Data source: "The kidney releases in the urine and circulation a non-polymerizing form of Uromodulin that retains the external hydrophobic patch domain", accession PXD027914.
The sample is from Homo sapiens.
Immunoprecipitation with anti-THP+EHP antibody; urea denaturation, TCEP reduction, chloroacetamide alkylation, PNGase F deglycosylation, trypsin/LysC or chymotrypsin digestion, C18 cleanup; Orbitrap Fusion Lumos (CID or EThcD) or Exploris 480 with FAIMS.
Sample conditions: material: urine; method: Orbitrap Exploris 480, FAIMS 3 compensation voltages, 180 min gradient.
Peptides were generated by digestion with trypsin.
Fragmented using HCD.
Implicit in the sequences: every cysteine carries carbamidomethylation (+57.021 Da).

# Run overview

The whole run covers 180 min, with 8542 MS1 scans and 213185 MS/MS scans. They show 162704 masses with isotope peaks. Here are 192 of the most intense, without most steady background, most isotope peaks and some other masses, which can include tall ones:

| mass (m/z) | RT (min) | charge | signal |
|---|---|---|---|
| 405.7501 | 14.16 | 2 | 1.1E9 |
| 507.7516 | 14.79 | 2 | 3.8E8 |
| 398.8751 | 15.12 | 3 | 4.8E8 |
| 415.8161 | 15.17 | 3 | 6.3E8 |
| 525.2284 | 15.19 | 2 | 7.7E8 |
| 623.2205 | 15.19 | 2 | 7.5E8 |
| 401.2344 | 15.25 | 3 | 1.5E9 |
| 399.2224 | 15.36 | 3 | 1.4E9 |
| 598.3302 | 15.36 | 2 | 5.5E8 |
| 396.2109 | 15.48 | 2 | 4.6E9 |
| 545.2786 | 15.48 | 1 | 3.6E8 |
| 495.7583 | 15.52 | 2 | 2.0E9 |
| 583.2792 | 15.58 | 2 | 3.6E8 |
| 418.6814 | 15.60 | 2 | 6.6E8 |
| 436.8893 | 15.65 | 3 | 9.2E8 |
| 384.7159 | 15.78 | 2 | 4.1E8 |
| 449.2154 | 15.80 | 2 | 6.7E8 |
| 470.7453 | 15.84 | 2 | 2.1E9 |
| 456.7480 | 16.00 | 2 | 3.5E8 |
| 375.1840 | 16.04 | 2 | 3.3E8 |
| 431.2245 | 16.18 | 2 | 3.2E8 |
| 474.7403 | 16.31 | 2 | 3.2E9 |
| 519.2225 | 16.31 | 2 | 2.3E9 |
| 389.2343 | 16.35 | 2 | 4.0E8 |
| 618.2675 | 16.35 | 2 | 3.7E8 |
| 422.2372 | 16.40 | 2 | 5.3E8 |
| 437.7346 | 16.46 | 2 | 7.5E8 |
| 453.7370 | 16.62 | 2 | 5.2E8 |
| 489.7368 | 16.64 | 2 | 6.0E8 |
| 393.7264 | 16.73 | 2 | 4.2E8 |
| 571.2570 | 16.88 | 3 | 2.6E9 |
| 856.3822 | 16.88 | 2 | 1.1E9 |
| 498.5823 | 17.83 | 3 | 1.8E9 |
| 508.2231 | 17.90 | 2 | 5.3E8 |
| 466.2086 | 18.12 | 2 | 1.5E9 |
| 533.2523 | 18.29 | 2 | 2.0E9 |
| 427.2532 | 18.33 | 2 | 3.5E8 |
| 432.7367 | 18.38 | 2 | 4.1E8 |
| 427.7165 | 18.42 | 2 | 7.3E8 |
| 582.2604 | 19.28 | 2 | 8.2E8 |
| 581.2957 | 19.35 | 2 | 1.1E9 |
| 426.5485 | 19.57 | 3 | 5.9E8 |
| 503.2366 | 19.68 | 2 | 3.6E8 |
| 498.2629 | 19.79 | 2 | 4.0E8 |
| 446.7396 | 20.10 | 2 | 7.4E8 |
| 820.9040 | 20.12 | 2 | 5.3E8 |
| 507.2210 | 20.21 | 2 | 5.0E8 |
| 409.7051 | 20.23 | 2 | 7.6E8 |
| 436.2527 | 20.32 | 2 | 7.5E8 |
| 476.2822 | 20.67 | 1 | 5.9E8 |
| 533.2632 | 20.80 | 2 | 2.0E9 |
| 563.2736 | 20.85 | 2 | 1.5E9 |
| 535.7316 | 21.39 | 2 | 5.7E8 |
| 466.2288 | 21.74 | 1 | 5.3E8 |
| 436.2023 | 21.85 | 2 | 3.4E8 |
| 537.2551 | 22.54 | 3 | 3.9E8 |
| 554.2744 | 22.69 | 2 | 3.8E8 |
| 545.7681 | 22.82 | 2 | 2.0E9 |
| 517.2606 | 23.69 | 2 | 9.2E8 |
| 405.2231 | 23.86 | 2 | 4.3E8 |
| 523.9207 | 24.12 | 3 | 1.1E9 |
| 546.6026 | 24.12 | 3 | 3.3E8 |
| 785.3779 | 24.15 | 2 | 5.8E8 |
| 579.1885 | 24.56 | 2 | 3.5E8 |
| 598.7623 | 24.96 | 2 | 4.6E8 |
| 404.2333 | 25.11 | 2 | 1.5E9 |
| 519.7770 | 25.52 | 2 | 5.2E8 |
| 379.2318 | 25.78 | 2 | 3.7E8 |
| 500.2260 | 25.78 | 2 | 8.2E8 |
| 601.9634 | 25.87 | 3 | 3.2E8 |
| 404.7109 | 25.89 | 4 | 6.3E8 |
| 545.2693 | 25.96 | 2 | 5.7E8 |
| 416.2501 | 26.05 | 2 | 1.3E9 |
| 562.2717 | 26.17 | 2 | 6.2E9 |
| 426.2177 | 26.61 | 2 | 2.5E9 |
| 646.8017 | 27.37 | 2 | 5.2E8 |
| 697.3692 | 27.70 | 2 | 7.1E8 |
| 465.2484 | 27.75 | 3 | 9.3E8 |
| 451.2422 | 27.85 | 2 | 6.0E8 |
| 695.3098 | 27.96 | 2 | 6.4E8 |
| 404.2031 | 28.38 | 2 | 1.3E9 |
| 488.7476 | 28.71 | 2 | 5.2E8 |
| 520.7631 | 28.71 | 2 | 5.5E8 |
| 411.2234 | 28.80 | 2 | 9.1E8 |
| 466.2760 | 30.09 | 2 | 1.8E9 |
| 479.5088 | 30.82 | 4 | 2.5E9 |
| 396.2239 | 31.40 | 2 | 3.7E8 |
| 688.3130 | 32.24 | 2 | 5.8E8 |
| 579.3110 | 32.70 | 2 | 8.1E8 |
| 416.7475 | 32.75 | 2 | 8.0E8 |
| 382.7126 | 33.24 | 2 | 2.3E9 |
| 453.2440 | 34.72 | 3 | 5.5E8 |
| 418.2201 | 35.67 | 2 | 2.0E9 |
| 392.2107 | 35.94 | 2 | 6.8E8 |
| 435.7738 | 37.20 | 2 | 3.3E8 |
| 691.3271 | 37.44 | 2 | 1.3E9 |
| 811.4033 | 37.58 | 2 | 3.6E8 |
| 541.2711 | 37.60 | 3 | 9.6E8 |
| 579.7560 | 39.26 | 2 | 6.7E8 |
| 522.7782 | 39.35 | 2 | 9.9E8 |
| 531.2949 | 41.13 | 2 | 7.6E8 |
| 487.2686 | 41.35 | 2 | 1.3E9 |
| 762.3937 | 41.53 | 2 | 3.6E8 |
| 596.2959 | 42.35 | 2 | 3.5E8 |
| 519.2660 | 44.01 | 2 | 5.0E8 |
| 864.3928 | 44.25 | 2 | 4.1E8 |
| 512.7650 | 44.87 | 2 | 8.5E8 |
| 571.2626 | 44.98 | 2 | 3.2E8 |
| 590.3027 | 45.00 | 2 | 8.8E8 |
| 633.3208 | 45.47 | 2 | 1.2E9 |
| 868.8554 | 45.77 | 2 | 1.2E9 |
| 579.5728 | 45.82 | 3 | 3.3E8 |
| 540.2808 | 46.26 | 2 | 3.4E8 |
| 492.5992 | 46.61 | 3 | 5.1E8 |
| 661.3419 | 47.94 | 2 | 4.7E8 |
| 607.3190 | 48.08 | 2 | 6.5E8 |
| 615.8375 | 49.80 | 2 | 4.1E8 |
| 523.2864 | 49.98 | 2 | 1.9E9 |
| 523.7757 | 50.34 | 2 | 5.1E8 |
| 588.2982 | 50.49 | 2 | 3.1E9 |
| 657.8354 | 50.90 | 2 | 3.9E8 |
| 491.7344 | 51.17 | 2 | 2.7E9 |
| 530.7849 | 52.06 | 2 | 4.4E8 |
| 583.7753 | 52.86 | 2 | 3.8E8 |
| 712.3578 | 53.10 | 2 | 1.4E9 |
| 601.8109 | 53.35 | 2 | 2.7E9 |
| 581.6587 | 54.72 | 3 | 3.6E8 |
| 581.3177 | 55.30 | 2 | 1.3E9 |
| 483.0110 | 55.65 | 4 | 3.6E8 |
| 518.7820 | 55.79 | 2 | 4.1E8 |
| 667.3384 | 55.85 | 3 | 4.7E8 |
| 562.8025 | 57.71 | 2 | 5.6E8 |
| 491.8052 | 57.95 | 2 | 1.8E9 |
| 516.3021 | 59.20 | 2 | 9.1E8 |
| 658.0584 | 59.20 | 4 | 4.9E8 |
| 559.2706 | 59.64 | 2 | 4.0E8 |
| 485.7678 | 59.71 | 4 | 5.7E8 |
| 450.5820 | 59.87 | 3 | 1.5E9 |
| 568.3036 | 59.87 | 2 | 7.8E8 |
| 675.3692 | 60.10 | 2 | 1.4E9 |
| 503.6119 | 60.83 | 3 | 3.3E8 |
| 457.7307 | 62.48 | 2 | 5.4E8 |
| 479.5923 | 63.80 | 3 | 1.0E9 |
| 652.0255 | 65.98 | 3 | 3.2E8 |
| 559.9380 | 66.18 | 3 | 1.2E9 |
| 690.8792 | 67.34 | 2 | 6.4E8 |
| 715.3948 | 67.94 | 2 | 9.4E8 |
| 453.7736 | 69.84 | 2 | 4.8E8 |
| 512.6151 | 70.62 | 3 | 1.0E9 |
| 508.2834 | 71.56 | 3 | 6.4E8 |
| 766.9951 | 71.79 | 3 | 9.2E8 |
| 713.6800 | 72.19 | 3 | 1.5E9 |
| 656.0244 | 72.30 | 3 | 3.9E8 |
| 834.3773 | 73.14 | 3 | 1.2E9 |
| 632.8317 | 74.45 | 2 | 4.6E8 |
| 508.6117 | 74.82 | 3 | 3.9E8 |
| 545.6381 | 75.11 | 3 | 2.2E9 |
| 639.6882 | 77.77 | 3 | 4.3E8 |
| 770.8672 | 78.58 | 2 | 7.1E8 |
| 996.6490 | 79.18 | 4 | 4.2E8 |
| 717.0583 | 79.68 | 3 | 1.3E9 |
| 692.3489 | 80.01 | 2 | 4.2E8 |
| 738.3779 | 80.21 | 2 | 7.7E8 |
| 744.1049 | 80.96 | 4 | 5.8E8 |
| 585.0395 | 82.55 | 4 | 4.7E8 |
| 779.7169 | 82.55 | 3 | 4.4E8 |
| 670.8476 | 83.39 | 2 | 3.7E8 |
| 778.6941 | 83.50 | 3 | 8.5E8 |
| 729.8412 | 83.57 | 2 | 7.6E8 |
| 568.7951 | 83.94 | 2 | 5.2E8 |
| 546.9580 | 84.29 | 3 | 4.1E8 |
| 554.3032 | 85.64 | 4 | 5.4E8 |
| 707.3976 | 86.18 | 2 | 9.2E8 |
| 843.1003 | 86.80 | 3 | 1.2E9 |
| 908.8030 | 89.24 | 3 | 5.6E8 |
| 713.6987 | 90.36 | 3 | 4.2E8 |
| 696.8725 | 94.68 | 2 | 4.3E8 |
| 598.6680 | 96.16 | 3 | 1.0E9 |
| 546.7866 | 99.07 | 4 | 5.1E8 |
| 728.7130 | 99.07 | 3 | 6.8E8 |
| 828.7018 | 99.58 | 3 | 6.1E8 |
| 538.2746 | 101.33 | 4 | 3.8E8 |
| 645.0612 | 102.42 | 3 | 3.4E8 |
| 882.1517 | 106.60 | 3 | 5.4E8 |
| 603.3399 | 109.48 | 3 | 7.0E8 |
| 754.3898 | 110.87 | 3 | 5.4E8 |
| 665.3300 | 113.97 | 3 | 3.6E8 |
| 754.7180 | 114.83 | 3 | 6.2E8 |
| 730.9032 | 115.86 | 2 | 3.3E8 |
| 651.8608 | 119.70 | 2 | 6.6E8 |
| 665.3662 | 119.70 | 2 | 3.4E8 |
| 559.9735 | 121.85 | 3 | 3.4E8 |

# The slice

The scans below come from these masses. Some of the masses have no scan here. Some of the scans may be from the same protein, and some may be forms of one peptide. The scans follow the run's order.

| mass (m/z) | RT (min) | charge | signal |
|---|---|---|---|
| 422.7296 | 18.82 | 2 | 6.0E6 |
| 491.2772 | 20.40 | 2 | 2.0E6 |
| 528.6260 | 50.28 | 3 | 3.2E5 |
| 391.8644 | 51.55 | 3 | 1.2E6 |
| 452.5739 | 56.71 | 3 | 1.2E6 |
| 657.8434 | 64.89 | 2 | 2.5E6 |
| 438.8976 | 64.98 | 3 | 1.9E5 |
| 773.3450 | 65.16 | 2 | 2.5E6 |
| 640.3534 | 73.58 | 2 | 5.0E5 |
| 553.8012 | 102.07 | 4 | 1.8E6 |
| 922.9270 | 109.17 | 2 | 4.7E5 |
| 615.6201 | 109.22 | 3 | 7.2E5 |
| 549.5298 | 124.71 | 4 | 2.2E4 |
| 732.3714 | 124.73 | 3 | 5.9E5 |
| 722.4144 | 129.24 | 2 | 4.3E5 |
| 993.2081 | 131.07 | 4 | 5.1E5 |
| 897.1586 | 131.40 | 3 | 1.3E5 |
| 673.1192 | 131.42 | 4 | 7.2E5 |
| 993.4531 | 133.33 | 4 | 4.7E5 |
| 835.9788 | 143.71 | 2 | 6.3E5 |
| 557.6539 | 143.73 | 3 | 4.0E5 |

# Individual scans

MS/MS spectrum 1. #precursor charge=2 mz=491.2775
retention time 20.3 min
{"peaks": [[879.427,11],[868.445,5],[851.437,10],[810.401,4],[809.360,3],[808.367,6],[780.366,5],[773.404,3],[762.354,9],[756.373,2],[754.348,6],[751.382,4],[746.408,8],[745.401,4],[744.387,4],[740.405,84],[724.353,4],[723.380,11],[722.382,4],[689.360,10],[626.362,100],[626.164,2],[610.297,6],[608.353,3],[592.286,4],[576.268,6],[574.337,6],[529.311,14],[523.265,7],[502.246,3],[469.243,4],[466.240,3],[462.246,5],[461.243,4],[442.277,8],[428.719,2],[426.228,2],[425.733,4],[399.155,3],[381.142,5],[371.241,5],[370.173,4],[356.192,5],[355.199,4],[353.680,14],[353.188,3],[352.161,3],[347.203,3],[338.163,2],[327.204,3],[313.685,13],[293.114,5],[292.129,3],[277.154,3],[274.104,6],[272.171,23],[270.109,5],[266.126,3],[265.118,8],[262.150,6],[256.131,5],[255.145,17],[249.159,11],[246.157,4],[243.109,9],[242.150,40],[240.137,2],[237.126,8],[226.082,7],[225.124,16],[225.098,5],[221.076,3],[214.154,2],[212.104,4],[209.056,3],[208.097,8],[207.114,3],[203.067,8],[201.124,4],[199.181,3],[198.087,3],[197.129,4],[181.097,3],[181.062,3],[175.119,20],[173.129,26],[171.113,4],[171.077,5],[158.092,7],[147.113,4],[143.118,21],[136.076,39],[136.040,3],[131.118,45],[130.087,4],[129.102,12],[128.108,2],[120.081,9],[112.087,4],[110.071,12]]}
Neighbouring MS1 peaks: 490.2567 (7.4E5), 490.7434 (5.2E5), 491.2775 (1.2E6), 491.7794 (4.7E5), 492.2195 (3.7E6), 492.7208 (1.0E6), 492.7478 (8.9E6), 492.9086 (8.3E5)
Call: LQNPSAVPR
P(correct): 99%
Explained peaks:
112.087,imm(R-17)
143.118,internal AV-28
158.092,y1-17
171.113,internal AV
175.119,y1
197.129,internal VP
212.104,internal NP
214.154,a2
225.124,b2-17
242.150,b2
243.109,internal QN
255.145,y2-17
256.131,internal PSA
272.171,y2
313.685,y6^2
355.199,internal PSAV
356.192,b3
370.173,internal NPSA
371.241,y3
425.733,y8-18^2
442.277,y4
529.311,y5
608.353,y6-18
626.362,y6
723.380,y7-17
740.405,y7
851.437,y8-17

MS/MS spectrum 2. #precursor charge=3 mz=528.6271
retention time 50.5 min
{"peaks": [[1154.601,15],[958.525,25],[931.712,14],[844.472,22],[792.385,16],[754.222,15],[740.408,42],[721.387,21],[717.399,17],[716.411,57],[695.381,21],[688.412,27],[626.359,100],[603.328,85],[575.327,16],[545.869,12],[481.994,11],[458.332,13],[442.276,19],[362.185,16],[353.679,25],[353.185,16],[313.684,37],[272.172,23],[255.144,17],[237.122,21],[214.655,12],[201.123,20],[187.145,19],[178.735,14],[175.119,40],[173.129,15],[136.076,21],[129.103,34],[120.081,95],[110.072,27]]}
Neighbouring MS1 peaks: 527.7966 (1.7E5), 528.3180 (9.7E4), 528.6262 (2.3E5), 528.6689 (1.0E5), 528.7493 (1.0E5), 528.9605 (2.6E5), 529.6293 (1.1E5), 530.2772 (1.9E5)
Relative to scan 1, this peptide measures about 602.32 Da heavier. The peaks in common include scan 1's y1, y2, y4, y6, y6^2 and y7. Shifted by that mass: that scan's b2 to 844.472 (b7 here), b3 to 958.525 (b8 here).
Call: LRDFALQNPSAVPR
P(correct): 99%
Explained peaks:
120.081,imm(F)
175.119,y1
255.144,y2-17
272.172,y2
313.684,y6^2
442.276,y4
603.328,b5
626.359,y6
688.412,a6
716.411,b6
740.408,y7
844.472,b7
958.525,b8

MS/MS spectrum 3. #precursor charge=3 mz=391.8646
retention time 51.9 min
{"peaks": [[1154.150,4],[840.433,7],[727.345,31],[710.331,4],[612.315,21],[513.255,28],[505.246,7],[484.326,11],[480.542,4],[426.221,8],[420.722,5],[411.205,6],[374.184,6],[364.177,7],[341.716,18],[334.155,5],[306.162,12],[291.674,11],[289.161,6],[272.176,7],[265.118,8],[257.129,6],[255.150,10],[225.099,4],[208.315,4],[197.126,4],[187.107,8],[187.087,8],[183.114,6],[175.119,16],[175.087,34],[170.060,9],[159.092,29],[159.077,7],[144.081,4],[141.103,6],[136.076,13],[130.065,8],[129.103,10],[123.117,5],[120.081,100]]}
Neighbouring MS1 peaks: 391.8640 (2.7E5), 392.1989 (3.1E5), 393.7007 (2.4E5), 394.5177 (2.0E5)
Call: FWLDVSHNR
P(correct): 99%
Explained peaks:
120.081,imm(F)
159.092,imm(W)
175.119,y1
187.107,internal VS
225.099,internal SH
257.129,y4^2
289.161,y2
306.162,a2
334.155,b2
364.177,y6^2
420.722,y7^2
426.221,y3
505.246,y8-17^2
513.255,y4
612.315,y5
710.331,y6-17
727.345,y6
840.433,y7

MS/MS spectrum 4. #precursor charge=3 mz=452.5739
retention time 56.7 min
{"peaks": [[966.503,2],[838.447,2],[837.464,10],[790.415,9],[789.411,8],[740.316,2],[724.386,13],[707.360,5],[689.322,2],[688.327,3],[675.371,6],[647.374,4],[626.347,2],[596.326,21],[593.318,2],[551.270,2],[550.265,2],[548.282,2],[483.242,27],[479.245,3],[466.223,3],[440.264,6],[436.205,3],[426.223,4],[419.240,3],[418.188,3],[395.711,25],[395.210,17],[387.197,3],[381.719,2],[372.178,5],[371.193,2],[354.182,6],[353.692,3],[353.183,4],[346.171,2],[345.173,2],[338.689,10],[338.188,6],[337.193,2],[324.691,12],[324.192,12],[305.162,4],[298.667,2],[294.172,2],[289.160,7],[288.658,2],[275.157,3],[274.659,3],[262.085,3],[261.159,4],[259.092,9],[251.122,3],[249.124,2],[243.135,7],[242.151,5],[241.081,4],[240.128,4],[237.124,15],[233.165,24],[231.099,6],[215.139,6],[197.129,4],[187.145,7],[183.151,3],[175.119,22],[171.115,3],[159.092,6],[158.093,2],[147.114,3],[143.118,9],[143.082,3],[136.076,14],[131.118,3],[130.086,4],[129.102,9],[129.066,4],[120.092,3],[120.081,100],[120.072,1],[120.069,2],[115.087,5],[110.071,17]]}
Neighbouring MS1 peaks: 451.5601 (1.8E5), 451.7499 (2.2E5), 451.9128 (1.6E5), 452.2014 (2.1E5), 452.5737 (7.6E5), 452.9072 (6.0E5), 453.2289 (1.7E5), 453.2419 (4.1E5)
Call: FLEELQLGHNR
P(correct): 99%
Explained peaks:
110.071,imm(H)
120.081,imm(F)
158.093,y1-17
175.119,y1
215.139,internal LE-28
231.099,internal EE-28
233.165,a2
241.081,internal EE-18
242.151,internal LQ
243.135,internal LE
259.092,internal EE
261.159,b2
289.160,y2
298.667,y5^2
353.183,internal ELQ-18
354.182,y6-17^2
371.193,internal ELQ
372.178,internal LEE
419.240,y7^2
426.223,y3
483.242,y4
548.282,y9^2
596.326,y5
707.360,y6-17
724.386,y6
837.464,y7
966.503,y8

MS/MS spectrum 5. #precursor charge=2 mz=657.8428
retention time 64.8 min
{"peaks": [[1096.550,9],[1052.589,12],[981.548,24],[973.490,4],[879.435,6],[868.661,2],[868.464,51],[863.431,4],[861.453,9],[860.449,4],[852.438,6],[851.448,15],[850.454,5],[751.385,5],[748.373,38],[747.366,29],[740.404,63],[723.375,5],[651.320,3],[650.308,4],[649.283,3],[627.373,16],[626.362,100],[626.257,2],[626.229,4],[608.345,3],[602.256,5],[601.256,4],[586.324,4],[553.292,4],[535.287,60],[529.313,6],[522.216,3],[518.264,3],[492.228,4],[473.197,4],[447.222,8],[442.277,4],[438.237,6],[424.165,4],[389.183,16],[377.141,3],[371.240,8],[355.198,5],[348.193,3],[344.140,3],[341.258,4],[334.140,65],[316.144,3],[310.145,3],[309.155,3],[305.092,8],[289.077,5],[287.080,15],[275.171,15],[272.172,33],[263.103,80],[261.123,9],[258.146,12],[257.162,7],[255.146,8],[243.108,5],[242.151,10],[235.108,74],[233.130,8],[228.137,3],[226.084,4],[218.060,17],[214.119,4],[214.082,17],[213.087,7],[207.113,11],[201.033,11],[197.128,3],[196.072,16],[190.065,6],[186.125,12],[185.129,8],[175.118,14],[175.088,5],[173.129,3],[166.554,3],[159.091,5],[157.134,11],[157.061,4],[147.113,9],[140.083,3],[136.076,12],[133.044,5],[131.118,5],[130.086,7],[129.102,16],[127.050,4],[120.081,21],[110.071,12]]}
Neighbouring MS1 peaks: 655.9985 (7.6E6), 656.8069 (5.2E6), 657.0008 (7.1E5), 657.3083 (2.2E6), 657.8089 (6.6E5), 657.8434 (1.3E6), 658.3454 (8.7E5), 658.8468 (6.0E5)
Against scan 2, this peptide measures about 269.19 Da lighter. Recurring here: that scan's y1, y2, y4, y6 and y7. Shifted by that mass: scan 2's b5 to 334.140 (b3 here), b6 to 447.222 (b4 here).
Call: DFALQNPSAVPR
P(correct): 99%
Explained peaks:
120.081,imm(F)
157.134,internal AL-28
175.118,y1
185.129,internal AL
197.128,internal VP
235.108,a2
242.151,internal LQ
243.108,internal QN
255.146,y2-17
258.146,internal SAV
263.103,b2
272.172,y2
334.140,b3
355.198,internal PSAV
371.240,y3
442.277,y4
447.222,b4
529.313,y5
608.345,y6-18
626.362,y6
723.375,y7-17
740.404,y7
850.454,y8-18
868.464,y8
981.548,y9
1052.589,y10

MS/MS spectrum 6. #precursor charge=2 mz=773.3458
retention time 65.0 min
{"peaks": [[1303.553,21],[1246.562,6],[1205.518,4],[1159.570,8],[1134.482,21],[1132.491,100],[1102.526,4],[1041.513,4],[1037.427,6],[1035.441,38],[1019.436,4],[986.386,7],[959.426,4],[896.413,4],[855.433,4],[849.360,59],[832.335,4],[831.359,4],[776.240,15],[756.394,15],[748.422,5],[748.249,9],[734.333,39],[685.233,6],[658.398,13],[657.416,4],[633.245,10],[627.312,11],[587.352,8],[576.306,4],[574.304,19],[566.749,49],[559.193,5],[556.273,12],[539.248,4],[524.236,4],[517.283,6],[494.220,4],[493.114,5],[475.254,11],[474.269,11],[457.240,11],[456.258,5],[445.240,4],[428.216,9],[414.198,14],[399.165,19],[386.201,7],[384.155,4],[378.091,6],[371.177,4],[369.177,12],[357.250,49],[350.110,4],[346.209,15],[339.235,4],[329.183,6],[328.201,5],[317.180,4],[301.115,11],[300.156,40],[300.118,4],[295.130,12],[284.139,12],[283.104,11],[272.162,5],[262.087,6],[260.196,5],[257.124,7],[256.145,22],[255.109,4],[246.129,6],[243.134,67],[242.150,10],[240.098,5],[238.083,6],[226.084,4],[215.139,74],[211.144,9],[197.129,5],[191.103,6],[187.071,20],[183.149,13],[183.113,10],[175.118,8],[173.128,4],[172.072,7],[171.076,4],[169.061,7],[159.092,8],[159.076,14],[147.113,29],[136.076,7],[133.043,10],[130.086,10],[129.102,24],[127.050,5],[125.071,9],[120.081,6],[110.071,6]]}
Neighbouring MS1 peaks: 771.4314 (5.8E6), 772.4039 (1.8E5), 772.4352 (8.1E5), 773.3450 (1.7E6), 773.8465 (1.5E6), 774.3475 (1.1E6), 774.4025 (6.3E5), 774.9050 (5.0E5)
Call: LEGNPWDCGCPLK
P(correct): 99%
Explained peaks:
129.102,y1-18
130.086,y1-17
133.043,imm(C(cam))
147.113,y1
159.076,internal EG-28
159.092,imm(W)
169.061,internal EG-18
172.072,internal GN
183.149,internal PL-28
187.071,internal EG
211.144,internal PL
215.139,a2
243.134,b2
256.145,internal PW-28
260.196,y2
272.162,a3
283.104,internal EGN-18
284.139,internal PW
300.156,b3
301.115,internal EGN
357.250,y3
371.177,internal CPL
378.091,internal CGC
386.201,a4
399.165,internal PWD
414.198,b4
493.114,internal DCGC
494.220,b5-17
517.283,y4
559.193,internal PWDC
566.749,y9^2
574.304,y5
734.333,y6
832.335,y7-17
849.360,y7
1035.441,y8
1132.491,y9
1303.553,y11

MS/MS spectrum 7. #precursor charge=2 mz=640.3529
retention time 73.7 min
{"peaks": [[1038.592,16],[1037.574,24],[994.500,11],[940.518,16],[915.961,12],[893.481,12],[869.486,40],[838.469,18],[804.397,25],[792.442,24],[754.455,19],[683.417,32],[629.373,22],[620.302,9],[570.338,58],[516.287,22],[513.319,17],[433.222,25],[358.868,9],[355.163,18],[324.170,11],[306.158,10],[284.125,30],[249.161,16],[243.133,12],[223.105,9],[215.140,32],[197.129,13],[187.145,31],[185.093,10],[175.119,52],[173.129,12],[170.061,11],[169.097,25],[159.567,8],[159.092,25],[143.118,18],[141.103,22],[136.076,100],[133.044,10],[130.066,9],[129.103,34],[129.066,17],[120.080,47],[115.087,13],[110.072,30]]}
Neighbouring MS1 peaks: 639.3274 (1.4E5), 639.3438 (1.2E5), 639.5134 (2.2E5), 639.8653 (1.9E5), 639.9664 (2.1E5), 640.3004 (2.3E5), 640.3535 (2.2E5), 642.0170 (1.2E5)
Call: ELPADALGPLQR
P(correct): 99%
Explained peaks:
175.119,y1
215.140,a2
243.133,b2
284.125,internal PAD
355.163,internal PADA
513.319,y4
570.338,y5
683.417,y6
754.455,y7
869.486,y8
940.518,y9
1037.574,y10

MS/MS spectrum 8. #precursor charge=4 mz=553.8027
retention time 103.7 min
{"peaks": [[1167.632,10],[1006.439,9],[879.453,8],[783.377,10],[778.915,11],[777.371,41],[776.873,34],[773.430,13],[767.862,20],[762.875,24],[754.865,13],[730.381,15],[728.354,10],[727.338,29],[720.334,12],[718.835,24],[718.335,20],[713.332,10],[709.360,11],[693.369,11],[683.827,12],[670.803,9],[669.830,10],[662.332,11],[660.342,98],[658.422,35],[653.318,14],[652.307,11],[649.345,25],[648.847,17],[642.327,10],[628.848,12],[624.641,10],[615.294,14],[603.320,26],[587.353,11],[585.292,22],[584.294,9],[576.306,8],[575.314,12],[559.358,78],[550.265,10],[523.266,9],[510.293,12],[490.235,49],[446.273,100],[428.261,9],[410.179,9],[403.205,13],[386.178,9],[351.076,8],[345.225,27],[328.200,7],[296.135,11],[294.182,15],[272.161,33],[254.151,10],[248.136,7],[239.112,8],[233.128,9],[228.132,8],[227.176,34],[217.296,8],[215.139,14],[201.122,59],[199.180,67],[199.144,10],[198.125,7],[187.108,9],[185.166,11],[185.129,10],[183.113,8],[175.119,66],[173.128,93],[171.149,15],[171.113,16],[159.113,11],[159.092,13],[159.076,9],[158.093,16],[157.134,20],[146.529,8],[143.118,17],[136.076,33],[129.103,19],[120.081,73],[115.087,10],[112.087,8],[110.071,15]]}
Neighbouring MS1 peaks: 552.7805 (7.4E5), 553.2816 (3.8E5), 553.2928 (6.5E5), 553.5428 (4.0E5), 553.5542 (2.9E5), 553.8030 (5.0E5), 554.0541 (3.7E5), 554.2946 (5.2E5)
Call: SLALGTFAHTPALASLGLSNNR isolated at M+1
P(correct): 90%
Explained peaks:
110.071,imm(H)
112.087,imm(R-17)
120.081,imm(F)
158.093,y1-17
173.128,a2
175.119,y1
183.113,b2-18
201.122,b2
254.151,b3-18
272.161,b3
386.178,y3-17
403.205,y3
490.235,y4
575.314,b12-18^2
603.320,y5
642.327,y6-18
648.847,y13-17^2
649.345,y13-17^2 isotope
660.342,y6
773.430,y7
1167.632,b12

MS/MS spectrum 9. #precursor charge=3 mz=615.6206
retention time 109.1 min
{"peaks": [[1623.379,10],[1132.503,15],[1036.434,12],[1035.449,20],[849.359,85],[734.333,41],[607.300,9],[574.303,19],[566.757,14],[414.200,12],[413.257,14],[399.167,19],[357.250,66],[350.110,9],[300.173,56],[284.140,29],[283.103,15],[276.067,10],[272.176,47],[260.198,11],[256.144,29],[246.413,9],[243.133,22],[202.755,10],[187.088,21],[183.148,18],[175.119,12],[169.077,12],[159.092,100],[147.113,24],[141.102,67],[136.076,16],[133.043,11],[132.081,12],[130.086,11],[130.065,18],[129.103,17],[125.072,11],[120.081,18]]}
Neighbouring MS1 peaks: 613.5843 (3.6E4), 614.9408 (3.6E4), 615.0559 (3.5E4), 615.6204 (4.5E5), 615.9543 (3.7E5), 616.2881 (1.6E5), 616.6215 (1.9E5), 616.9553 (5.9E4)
Compared with scan 6, this peptide measures about 299.16 Da heavier. Shared peaks include scan 6's y2, y3, y5, y6, y7, y8, y9 and y9^2.
Call: LWLEGNPWDCGCPLK
P(correct): 99%
Explained peaks:
129.103,y1-18
130.086,y1-17
133.043,imm(C(cam))
147.113,y1
159.092,imm(W)
243.133,internal LE
256.144,internal PW-28
260.198,y2
272.176,a2
276.067,internal DC
284.140,internal PW
300.173,b2
357.250,y3
399.167,internal PWD
413.257,b3
414.200,internal LEGN
566.757,y9^2
574.303,y5
734.333,y6
849.359,y7
1035.449,y8
1132.503,y9

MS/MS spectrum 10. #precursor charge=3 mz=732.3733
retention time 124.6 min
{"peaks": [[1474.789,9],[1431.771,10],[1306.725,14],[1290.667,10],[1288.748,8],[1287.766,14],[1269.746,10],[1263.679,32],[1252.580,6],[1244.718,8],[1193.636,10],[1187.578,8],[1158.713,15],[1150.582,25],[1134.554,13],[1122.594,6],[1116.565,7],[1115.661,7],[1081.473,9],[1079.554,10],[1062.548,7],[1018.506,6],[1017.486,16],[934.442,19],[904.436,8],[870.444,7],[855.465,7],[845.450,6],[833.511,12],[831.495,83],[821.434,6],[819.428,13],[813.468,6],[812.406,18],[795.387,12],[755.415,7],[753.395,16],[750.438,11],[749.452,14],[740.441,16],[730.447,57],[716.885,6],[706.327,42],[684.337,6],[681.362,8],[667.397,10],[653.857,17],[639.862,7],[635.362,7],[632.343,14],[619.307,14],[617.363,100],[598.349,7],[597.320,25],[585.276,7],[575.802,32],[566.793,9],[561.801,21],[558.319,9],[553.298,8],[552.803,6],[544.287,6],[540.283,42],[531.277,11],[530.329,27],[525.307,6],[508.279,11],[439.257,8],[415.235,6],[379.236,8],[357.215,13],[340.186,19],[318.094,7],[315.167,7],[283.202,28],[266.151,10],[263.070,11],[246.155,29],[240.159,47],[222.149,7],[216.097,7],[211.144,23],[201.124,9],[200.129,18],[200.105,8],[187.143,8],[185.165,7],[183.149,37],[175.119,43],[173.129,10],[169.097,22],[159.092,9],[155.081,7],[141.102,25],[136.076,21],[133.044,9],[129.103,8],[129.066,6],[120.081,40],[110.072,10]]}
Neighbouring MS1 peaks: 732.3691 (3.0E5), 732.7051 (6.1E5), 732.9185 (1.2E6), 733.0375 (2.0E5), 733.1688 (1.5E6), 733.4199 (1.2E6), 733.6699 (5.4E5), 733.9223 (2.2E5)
Call: AGAFLGLTNVAVM(ox)N(deam)LSGNCLR
P(correct): 85%
Lower-ranked matches: something else (15%)
Explained peaks:
120.081,imm(F)
129.066,b2
133.044,imm(C(cam))
175.119,y1
200.105,b3
619.307,y5
706.327,y6
819.428,y7
845.450,b9
934.442,y8
1017.486,y9-64
1062.548,y20^2
1081.473,y9
1187.578,y11-64

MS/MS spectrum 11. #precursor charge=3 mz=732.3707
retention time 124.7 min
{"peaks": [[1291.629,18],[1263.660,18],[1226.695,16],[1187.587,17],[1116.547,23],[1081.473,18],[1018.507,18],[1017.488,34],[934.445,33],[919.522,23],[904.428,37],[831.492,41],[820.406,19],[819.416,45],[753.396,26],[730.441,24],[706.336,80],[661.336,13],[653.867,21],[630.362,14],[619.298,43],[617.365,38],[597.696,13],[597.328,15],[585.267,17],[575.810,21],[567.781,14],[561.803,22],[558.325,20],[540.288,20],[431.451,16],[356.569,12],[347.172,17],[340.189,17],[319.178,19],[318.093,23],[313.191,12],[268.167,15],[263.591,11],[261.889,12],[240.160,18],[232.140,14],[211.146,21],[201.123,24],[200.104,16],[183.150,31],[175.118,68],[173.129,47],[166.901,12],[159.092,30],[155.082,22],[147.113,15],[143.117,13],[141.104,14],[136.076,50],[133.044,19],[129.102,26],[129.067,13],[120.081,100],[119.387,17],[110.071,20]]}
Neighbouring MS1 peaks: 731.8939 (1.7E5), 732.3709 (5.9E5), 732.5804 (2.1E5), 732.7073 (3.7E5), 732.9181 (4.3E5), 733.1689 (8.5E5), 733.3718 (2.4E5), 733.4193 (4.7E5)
Same precursor as scan 10 and at about the same time. Shared peaks include that scan's b2, b3, y1, y5, y6, y7, y8 and y9.
Call: AGAFLGLTNVAVM(ox)N(deam)LSGNCLR
P(correct): 85%
Lower-ranked matches: something else (15%)
Explained peaks:
120.081,imm(F)
129.067,b2
133.044,imm(C(cam))
175.118,y1
200.104,b3
319.178,a4
347.172,b4
619.298,y5
630.362,b7
706.336,y6
819.416,y7
934.445,y8
1081.473,y9
1116.547,y10-64
1187.587,y11-64

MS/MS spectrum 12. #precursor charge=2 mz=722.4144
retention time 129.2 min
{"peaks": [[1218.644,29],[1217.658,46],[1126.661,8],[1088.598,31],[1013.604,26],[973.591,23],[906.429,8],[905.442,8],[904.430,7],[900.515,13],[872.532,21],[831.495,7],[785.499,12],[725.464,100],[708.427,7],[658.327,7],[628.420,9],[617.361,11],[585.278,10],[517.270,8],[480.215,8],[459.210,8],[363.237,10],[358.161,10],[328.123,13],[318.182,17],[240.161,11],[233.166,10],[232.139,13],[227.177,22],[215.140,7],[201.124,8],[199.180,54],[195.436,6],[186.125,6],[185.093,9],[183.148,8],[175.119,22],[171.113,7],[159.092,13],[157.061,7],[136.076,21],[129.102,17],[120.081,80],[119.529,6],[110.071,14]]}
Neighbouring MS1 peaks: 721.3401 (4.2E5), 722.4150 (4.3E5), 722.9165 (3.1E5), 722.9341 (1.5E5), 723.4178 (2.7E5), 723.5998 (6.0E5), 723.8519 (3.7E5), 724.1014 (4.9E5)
Call: LLEDTFPGLLGLR
P(correct): 99%
Explained peaks:
120.081,imm(F)
171.113,internal GL
175.119,y1
199.180,a2
227.177,b2
358.161,internal LED
363.237,y7^2
459.210,internal LEDT
628.420,y6
708.427,y7-17
725.464,y7
872.532,y8
973.591,y9
1088.598,y10
1217.658,y11

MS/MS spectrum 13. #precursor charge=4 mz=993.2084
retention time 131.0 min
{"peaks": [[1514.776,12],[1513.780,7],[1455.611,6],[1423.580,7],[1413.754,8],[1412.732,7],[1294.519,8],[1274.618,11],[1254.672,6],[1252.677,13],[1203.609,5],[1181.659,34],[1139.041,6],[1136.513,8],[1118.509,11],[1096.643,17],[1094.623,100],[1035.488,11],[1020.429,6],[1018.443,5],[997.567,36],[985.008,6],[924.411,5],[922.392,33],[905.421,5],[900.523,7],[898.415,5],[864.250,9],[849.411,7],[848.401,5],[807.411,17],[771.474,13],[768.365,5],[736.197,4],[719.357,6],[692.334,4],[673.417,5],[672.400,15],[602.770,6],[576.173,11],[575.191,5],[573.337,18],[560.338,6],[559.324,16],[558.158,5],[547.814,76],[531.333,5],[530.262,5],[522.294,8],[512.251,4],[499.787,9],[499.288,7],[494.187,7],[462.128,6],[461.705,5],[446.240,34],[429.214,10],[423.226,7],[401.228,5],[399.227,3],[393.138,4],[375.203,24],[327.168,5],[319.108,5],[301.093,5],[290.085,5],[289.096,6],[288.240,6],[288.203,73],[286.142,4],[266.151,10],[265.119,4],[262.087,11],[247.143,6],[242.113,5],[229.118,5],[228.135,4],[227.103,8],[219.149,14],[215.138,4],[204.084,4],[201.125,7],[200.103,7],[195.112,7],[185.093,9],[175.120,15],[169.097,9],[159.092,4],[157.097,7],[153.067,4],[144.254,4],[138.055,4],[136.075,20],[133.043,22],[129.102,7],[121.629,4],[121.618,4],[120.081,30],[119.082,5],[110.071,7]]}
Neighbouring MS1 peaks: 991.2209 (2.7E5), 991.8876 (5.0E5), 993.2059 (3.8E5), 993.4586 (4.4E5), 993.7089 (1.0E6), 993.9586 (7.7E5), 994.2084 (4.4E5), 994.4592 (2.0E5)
Call: FVQAICEGDDCQPPAYTYNNITCASPPEVVGLDLR
P(correct): 99%
Explained peaks:
120.081,imm(F)
129.102,internal VG-28
133.043,imm(C(cam))
136.075,imm(Y)
157.097,internal VG
169.097,internal PA
175.120,y1
185.093,internal SP
195.112,internal PP
200.103,internal QA
201.125,internal EV-28
215.138,internal IT
219.149,a2
227.103,internal PE
228.135,internal VQ
229.118,internal EV
247.143,b2
262.087,internal TC
265.119,internal YT
266.151,internal PPA
286.142,internal GLD
288.203,y2
289.096,internal CQ
319.108,internal CAS
375.203,b3
399.227,internal GLDL
423.226,internal PPEV
429.214,b4-17
446.240,b4
462.128,internal CEGD
499.288,y9^2
522.294,internal PPEVV
530.262,internal PPAYT
531.333,a5
547.814,y10^2
559.324,b5
573.337,y5
672.400,y6
719.357,b6
771.474,y7
848.401,b7
900.523,y8
905.421,b8
997.567,y9
1094.623,y10
1181.659,y11
1252.677,y12
1412.732,y13
1423.580,b12
1513.780,y14
1514.776,y14 isotope

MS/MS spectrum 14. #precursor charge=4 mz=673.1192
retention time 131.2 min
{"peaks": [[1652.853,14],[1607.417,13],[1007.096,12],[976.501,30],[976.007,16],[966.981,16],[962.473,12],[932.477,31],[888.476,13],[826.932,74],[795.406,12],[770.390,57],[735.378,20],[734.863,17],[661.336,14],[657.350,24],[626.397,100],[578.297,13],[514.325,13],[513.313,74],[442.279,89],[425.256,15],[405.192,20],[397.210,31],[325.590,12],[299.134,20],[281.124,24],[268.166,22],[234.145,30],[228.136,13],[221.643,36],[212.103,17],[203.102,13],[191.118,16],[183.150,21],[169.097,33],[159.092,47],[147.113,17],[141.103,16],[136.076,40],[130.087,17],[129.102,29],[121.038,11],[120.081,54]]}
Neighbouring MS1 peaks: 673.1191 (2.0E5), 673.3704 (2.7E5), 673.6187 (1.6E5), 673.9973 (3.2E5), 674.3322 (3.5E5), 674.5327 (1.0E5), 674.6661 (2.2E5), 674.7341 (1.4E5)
Call: AFWLDVSHNRLEALPNSLLAPLGR
P(correct): 90%
Explained peaks:
120.081,imm(F)
141.103,internal AP-28
159.092,imm(W)
169.097,internal AP
191.118,a2
212.103,internal PN
221.643,y4^2
268.166,internal PLG
281.124,internal PNS-18
299.134,internal PNS
405.192,b3
425.256,y4-17
442.279,y4
513.313,y5
626.397,y6
661.336,b11-18^2
734.863,b12^2
770.390,b13^2
826.932,b14^2
932.477,b16^2
966.981,b17-18^2
976.007,b17^2
976.501,b17^2 isotope
1652.853,b14

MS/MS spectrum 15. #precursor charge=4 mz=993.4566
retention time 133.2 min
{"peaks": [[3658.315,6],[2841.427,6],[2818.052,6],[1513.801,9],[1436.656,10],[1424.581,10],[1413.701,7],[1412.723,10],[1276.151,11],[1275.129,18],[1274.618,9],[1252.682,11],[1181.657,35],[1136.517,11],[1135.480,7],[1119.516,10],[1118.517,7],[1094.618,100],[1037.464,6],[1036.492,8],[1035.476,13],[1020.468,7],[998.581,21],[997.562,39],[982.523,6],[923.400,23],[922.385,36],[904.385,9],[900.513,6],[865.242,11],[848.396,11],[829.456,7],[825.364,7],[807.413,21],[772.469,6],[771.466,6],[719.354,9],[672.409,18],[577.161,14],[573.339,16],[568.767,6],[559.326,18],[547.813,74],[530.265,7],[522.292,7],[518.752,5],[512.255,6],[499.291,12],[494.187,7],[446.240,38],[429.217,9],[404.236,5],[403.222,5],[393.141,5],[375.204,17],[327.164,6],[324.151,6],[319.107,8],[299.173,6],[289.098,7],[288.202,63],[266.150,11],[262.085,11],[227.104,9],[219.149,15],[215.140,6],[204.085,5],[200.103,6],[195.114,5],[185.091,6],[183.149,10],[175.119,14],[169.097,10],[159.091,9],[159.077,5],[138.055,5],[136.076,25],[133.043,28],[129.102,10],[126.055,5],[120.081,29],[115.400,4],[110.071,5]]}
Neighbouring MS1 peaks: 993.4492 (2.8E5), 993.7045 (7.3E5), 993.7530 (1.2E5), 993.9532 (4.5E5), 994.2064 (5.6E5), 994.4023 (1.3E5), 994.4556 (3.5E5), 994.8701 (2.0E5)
Call: FVQAICEGDDCQPPAYTYNNITCASPPEVVGLDLR isolated at M+1
P(correct): 50%
Lower-ranked matches: FVQAICEGDDCQPPAYTYNN(deam)ITCASPPEVVGLDLR (25%); FVQAICEGDDCQPPAYTYN(deam)NITCASPPEVVGLDLR (20%)
Explained peaks (first sequence):
120.081,imm(F)
133.043,imm(C(cam))
136.076,imm(Y)
159.077,internal AS
169.097,internal PA
175.119,y1
185.091,internal SP
195.114,internal PP
200.103,internal QA
215.140,internal IT
219.149,a2
227.104,internal PE
262.085,internal TC
266.150,internal PPA
288.202,y2
289.098,internal CQ
299.173,internal VQA
319.107,internal CAS
375.204,b3
429.217,b4-17
446.240,b4
499.291,y9^2
522.292,internal PPEVV
530.265,internal PPAYT
547.813,y10^2
559.326,b5
573.339,y5
672.409,y6
719.354,b6
771.466,y7
772.469,y7 isotope
848.396,b7
900.513,y8
997.562,y9
1094.618,y10
1135.480,b10
1181.657,y11
1252.682,y12
1412.723,y13

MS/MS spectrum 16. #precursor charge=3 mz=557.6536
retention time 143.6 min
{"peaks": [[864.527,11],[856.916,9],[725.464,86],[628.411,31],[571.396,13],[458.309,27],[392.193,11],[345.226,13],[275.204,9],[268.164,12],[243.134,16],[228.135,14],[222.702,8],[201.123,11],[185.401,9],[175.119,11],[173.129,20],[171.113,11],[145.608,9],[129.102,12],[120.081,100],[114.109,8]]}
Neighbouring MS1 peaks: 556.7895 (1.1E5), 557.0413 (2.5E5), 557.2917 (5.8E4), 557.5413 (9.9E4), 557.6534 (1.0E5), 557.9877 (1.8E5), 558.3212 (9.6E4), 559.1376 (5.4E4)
Against scan 12, this peptide measures about 227.12 Da heavier. Recurring here: scan 12's y1, y6 and y7.
Call: VAGLLEDTFPGLLGLR
P(correct): 99%
Explained peaks:
120.081,imm(F)
171.113,b2
175.119,y1
228.135,b3
243.134,internal LE
268.164,internal PGL
345.226,y3
458.309,y4
571.396,y5
628.411,y6
725.464,y7

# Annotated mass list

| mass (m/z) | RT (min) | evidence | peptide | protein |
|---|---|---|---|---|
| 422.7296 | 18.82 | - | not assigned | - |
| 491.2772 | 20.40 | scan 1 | LQNPSAVPR | IGFALS |
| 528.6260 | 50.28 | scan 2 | LRDFALQNPSAVPR | IGFALS |
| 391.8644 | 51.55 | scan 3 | FWLDVSHNR | IGFALS |
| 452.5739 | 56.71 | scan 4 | FLEELQLGHNR | IGFALS |
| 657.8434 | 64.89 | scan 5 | DFALQNPSAVPR | IGFALS |
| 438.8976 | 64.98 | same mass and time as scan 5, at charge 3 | DFALQNPSAVPR | IGFALS |
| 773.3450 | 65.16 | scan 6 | LEGNPWDCGCPLK | IGFALS |
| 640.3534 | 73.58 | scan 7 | ELPADALGPLQR | IGFALS |
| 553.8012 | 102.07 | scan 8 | SLALGTFAHTPALASLGLSNNR isolated at M+1 | IGFALS |
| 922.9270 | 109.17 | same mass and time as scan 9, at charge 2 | LWLEGNPWDCGCPLK | IGFALS |
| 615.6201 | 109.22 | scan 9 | LWLEGNPWDCGCPLK | IGFALS |
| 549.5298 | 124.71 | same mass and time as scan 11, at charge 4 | AGAFLGLTNVAVM(ox)N(deam)LSGNCLR | IGFALS |
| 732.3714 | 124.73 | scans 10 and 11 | AGAFLGLTNVAVM(ox)N(deam)LSGNCLR | IGFALS |
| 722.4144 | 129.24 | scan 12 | LLEDTFPGLLGLR | IGFALS |
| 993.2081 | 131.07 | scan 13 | FVQAICEGDDCQPPAYTYNNITCASPPEVVGLDLR | IGFALS |
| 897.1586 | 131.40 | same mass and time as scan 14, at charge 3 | AFWLDVSHNRLEALPNSLLAPLGR | IGFALS |
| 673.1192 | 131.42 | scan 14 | AFWLDVSHNRLEALPNSLLAPLGR | IGFALS |
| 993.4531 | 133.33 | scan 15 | FVQAICEGDDCQPPAYTYNNITCASPPEVVGLDLR isolated at M+1 (uncertain) | IGFALS |
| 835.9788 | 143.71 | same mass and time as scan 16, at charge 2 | VAGLLEDTFPGLLGLR | IGFALS |
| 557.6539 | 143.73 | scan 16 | VAGLLEDTFPGLLGLR | IGFALS |

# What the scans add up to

- Scans 1, 2, 3, 4, 5, 6, 7, 8, 9, 10, 11, 12, 13, 14, 15 and 16: 14 peptides of Insulin-like growth factor-binding protein complex acid labile subunit (IGFALS, P35858). These scans cover residues 136-157, 278-293, 315-325, 355-375, 472-507, 531-545 and 547-595 of its 605 residues.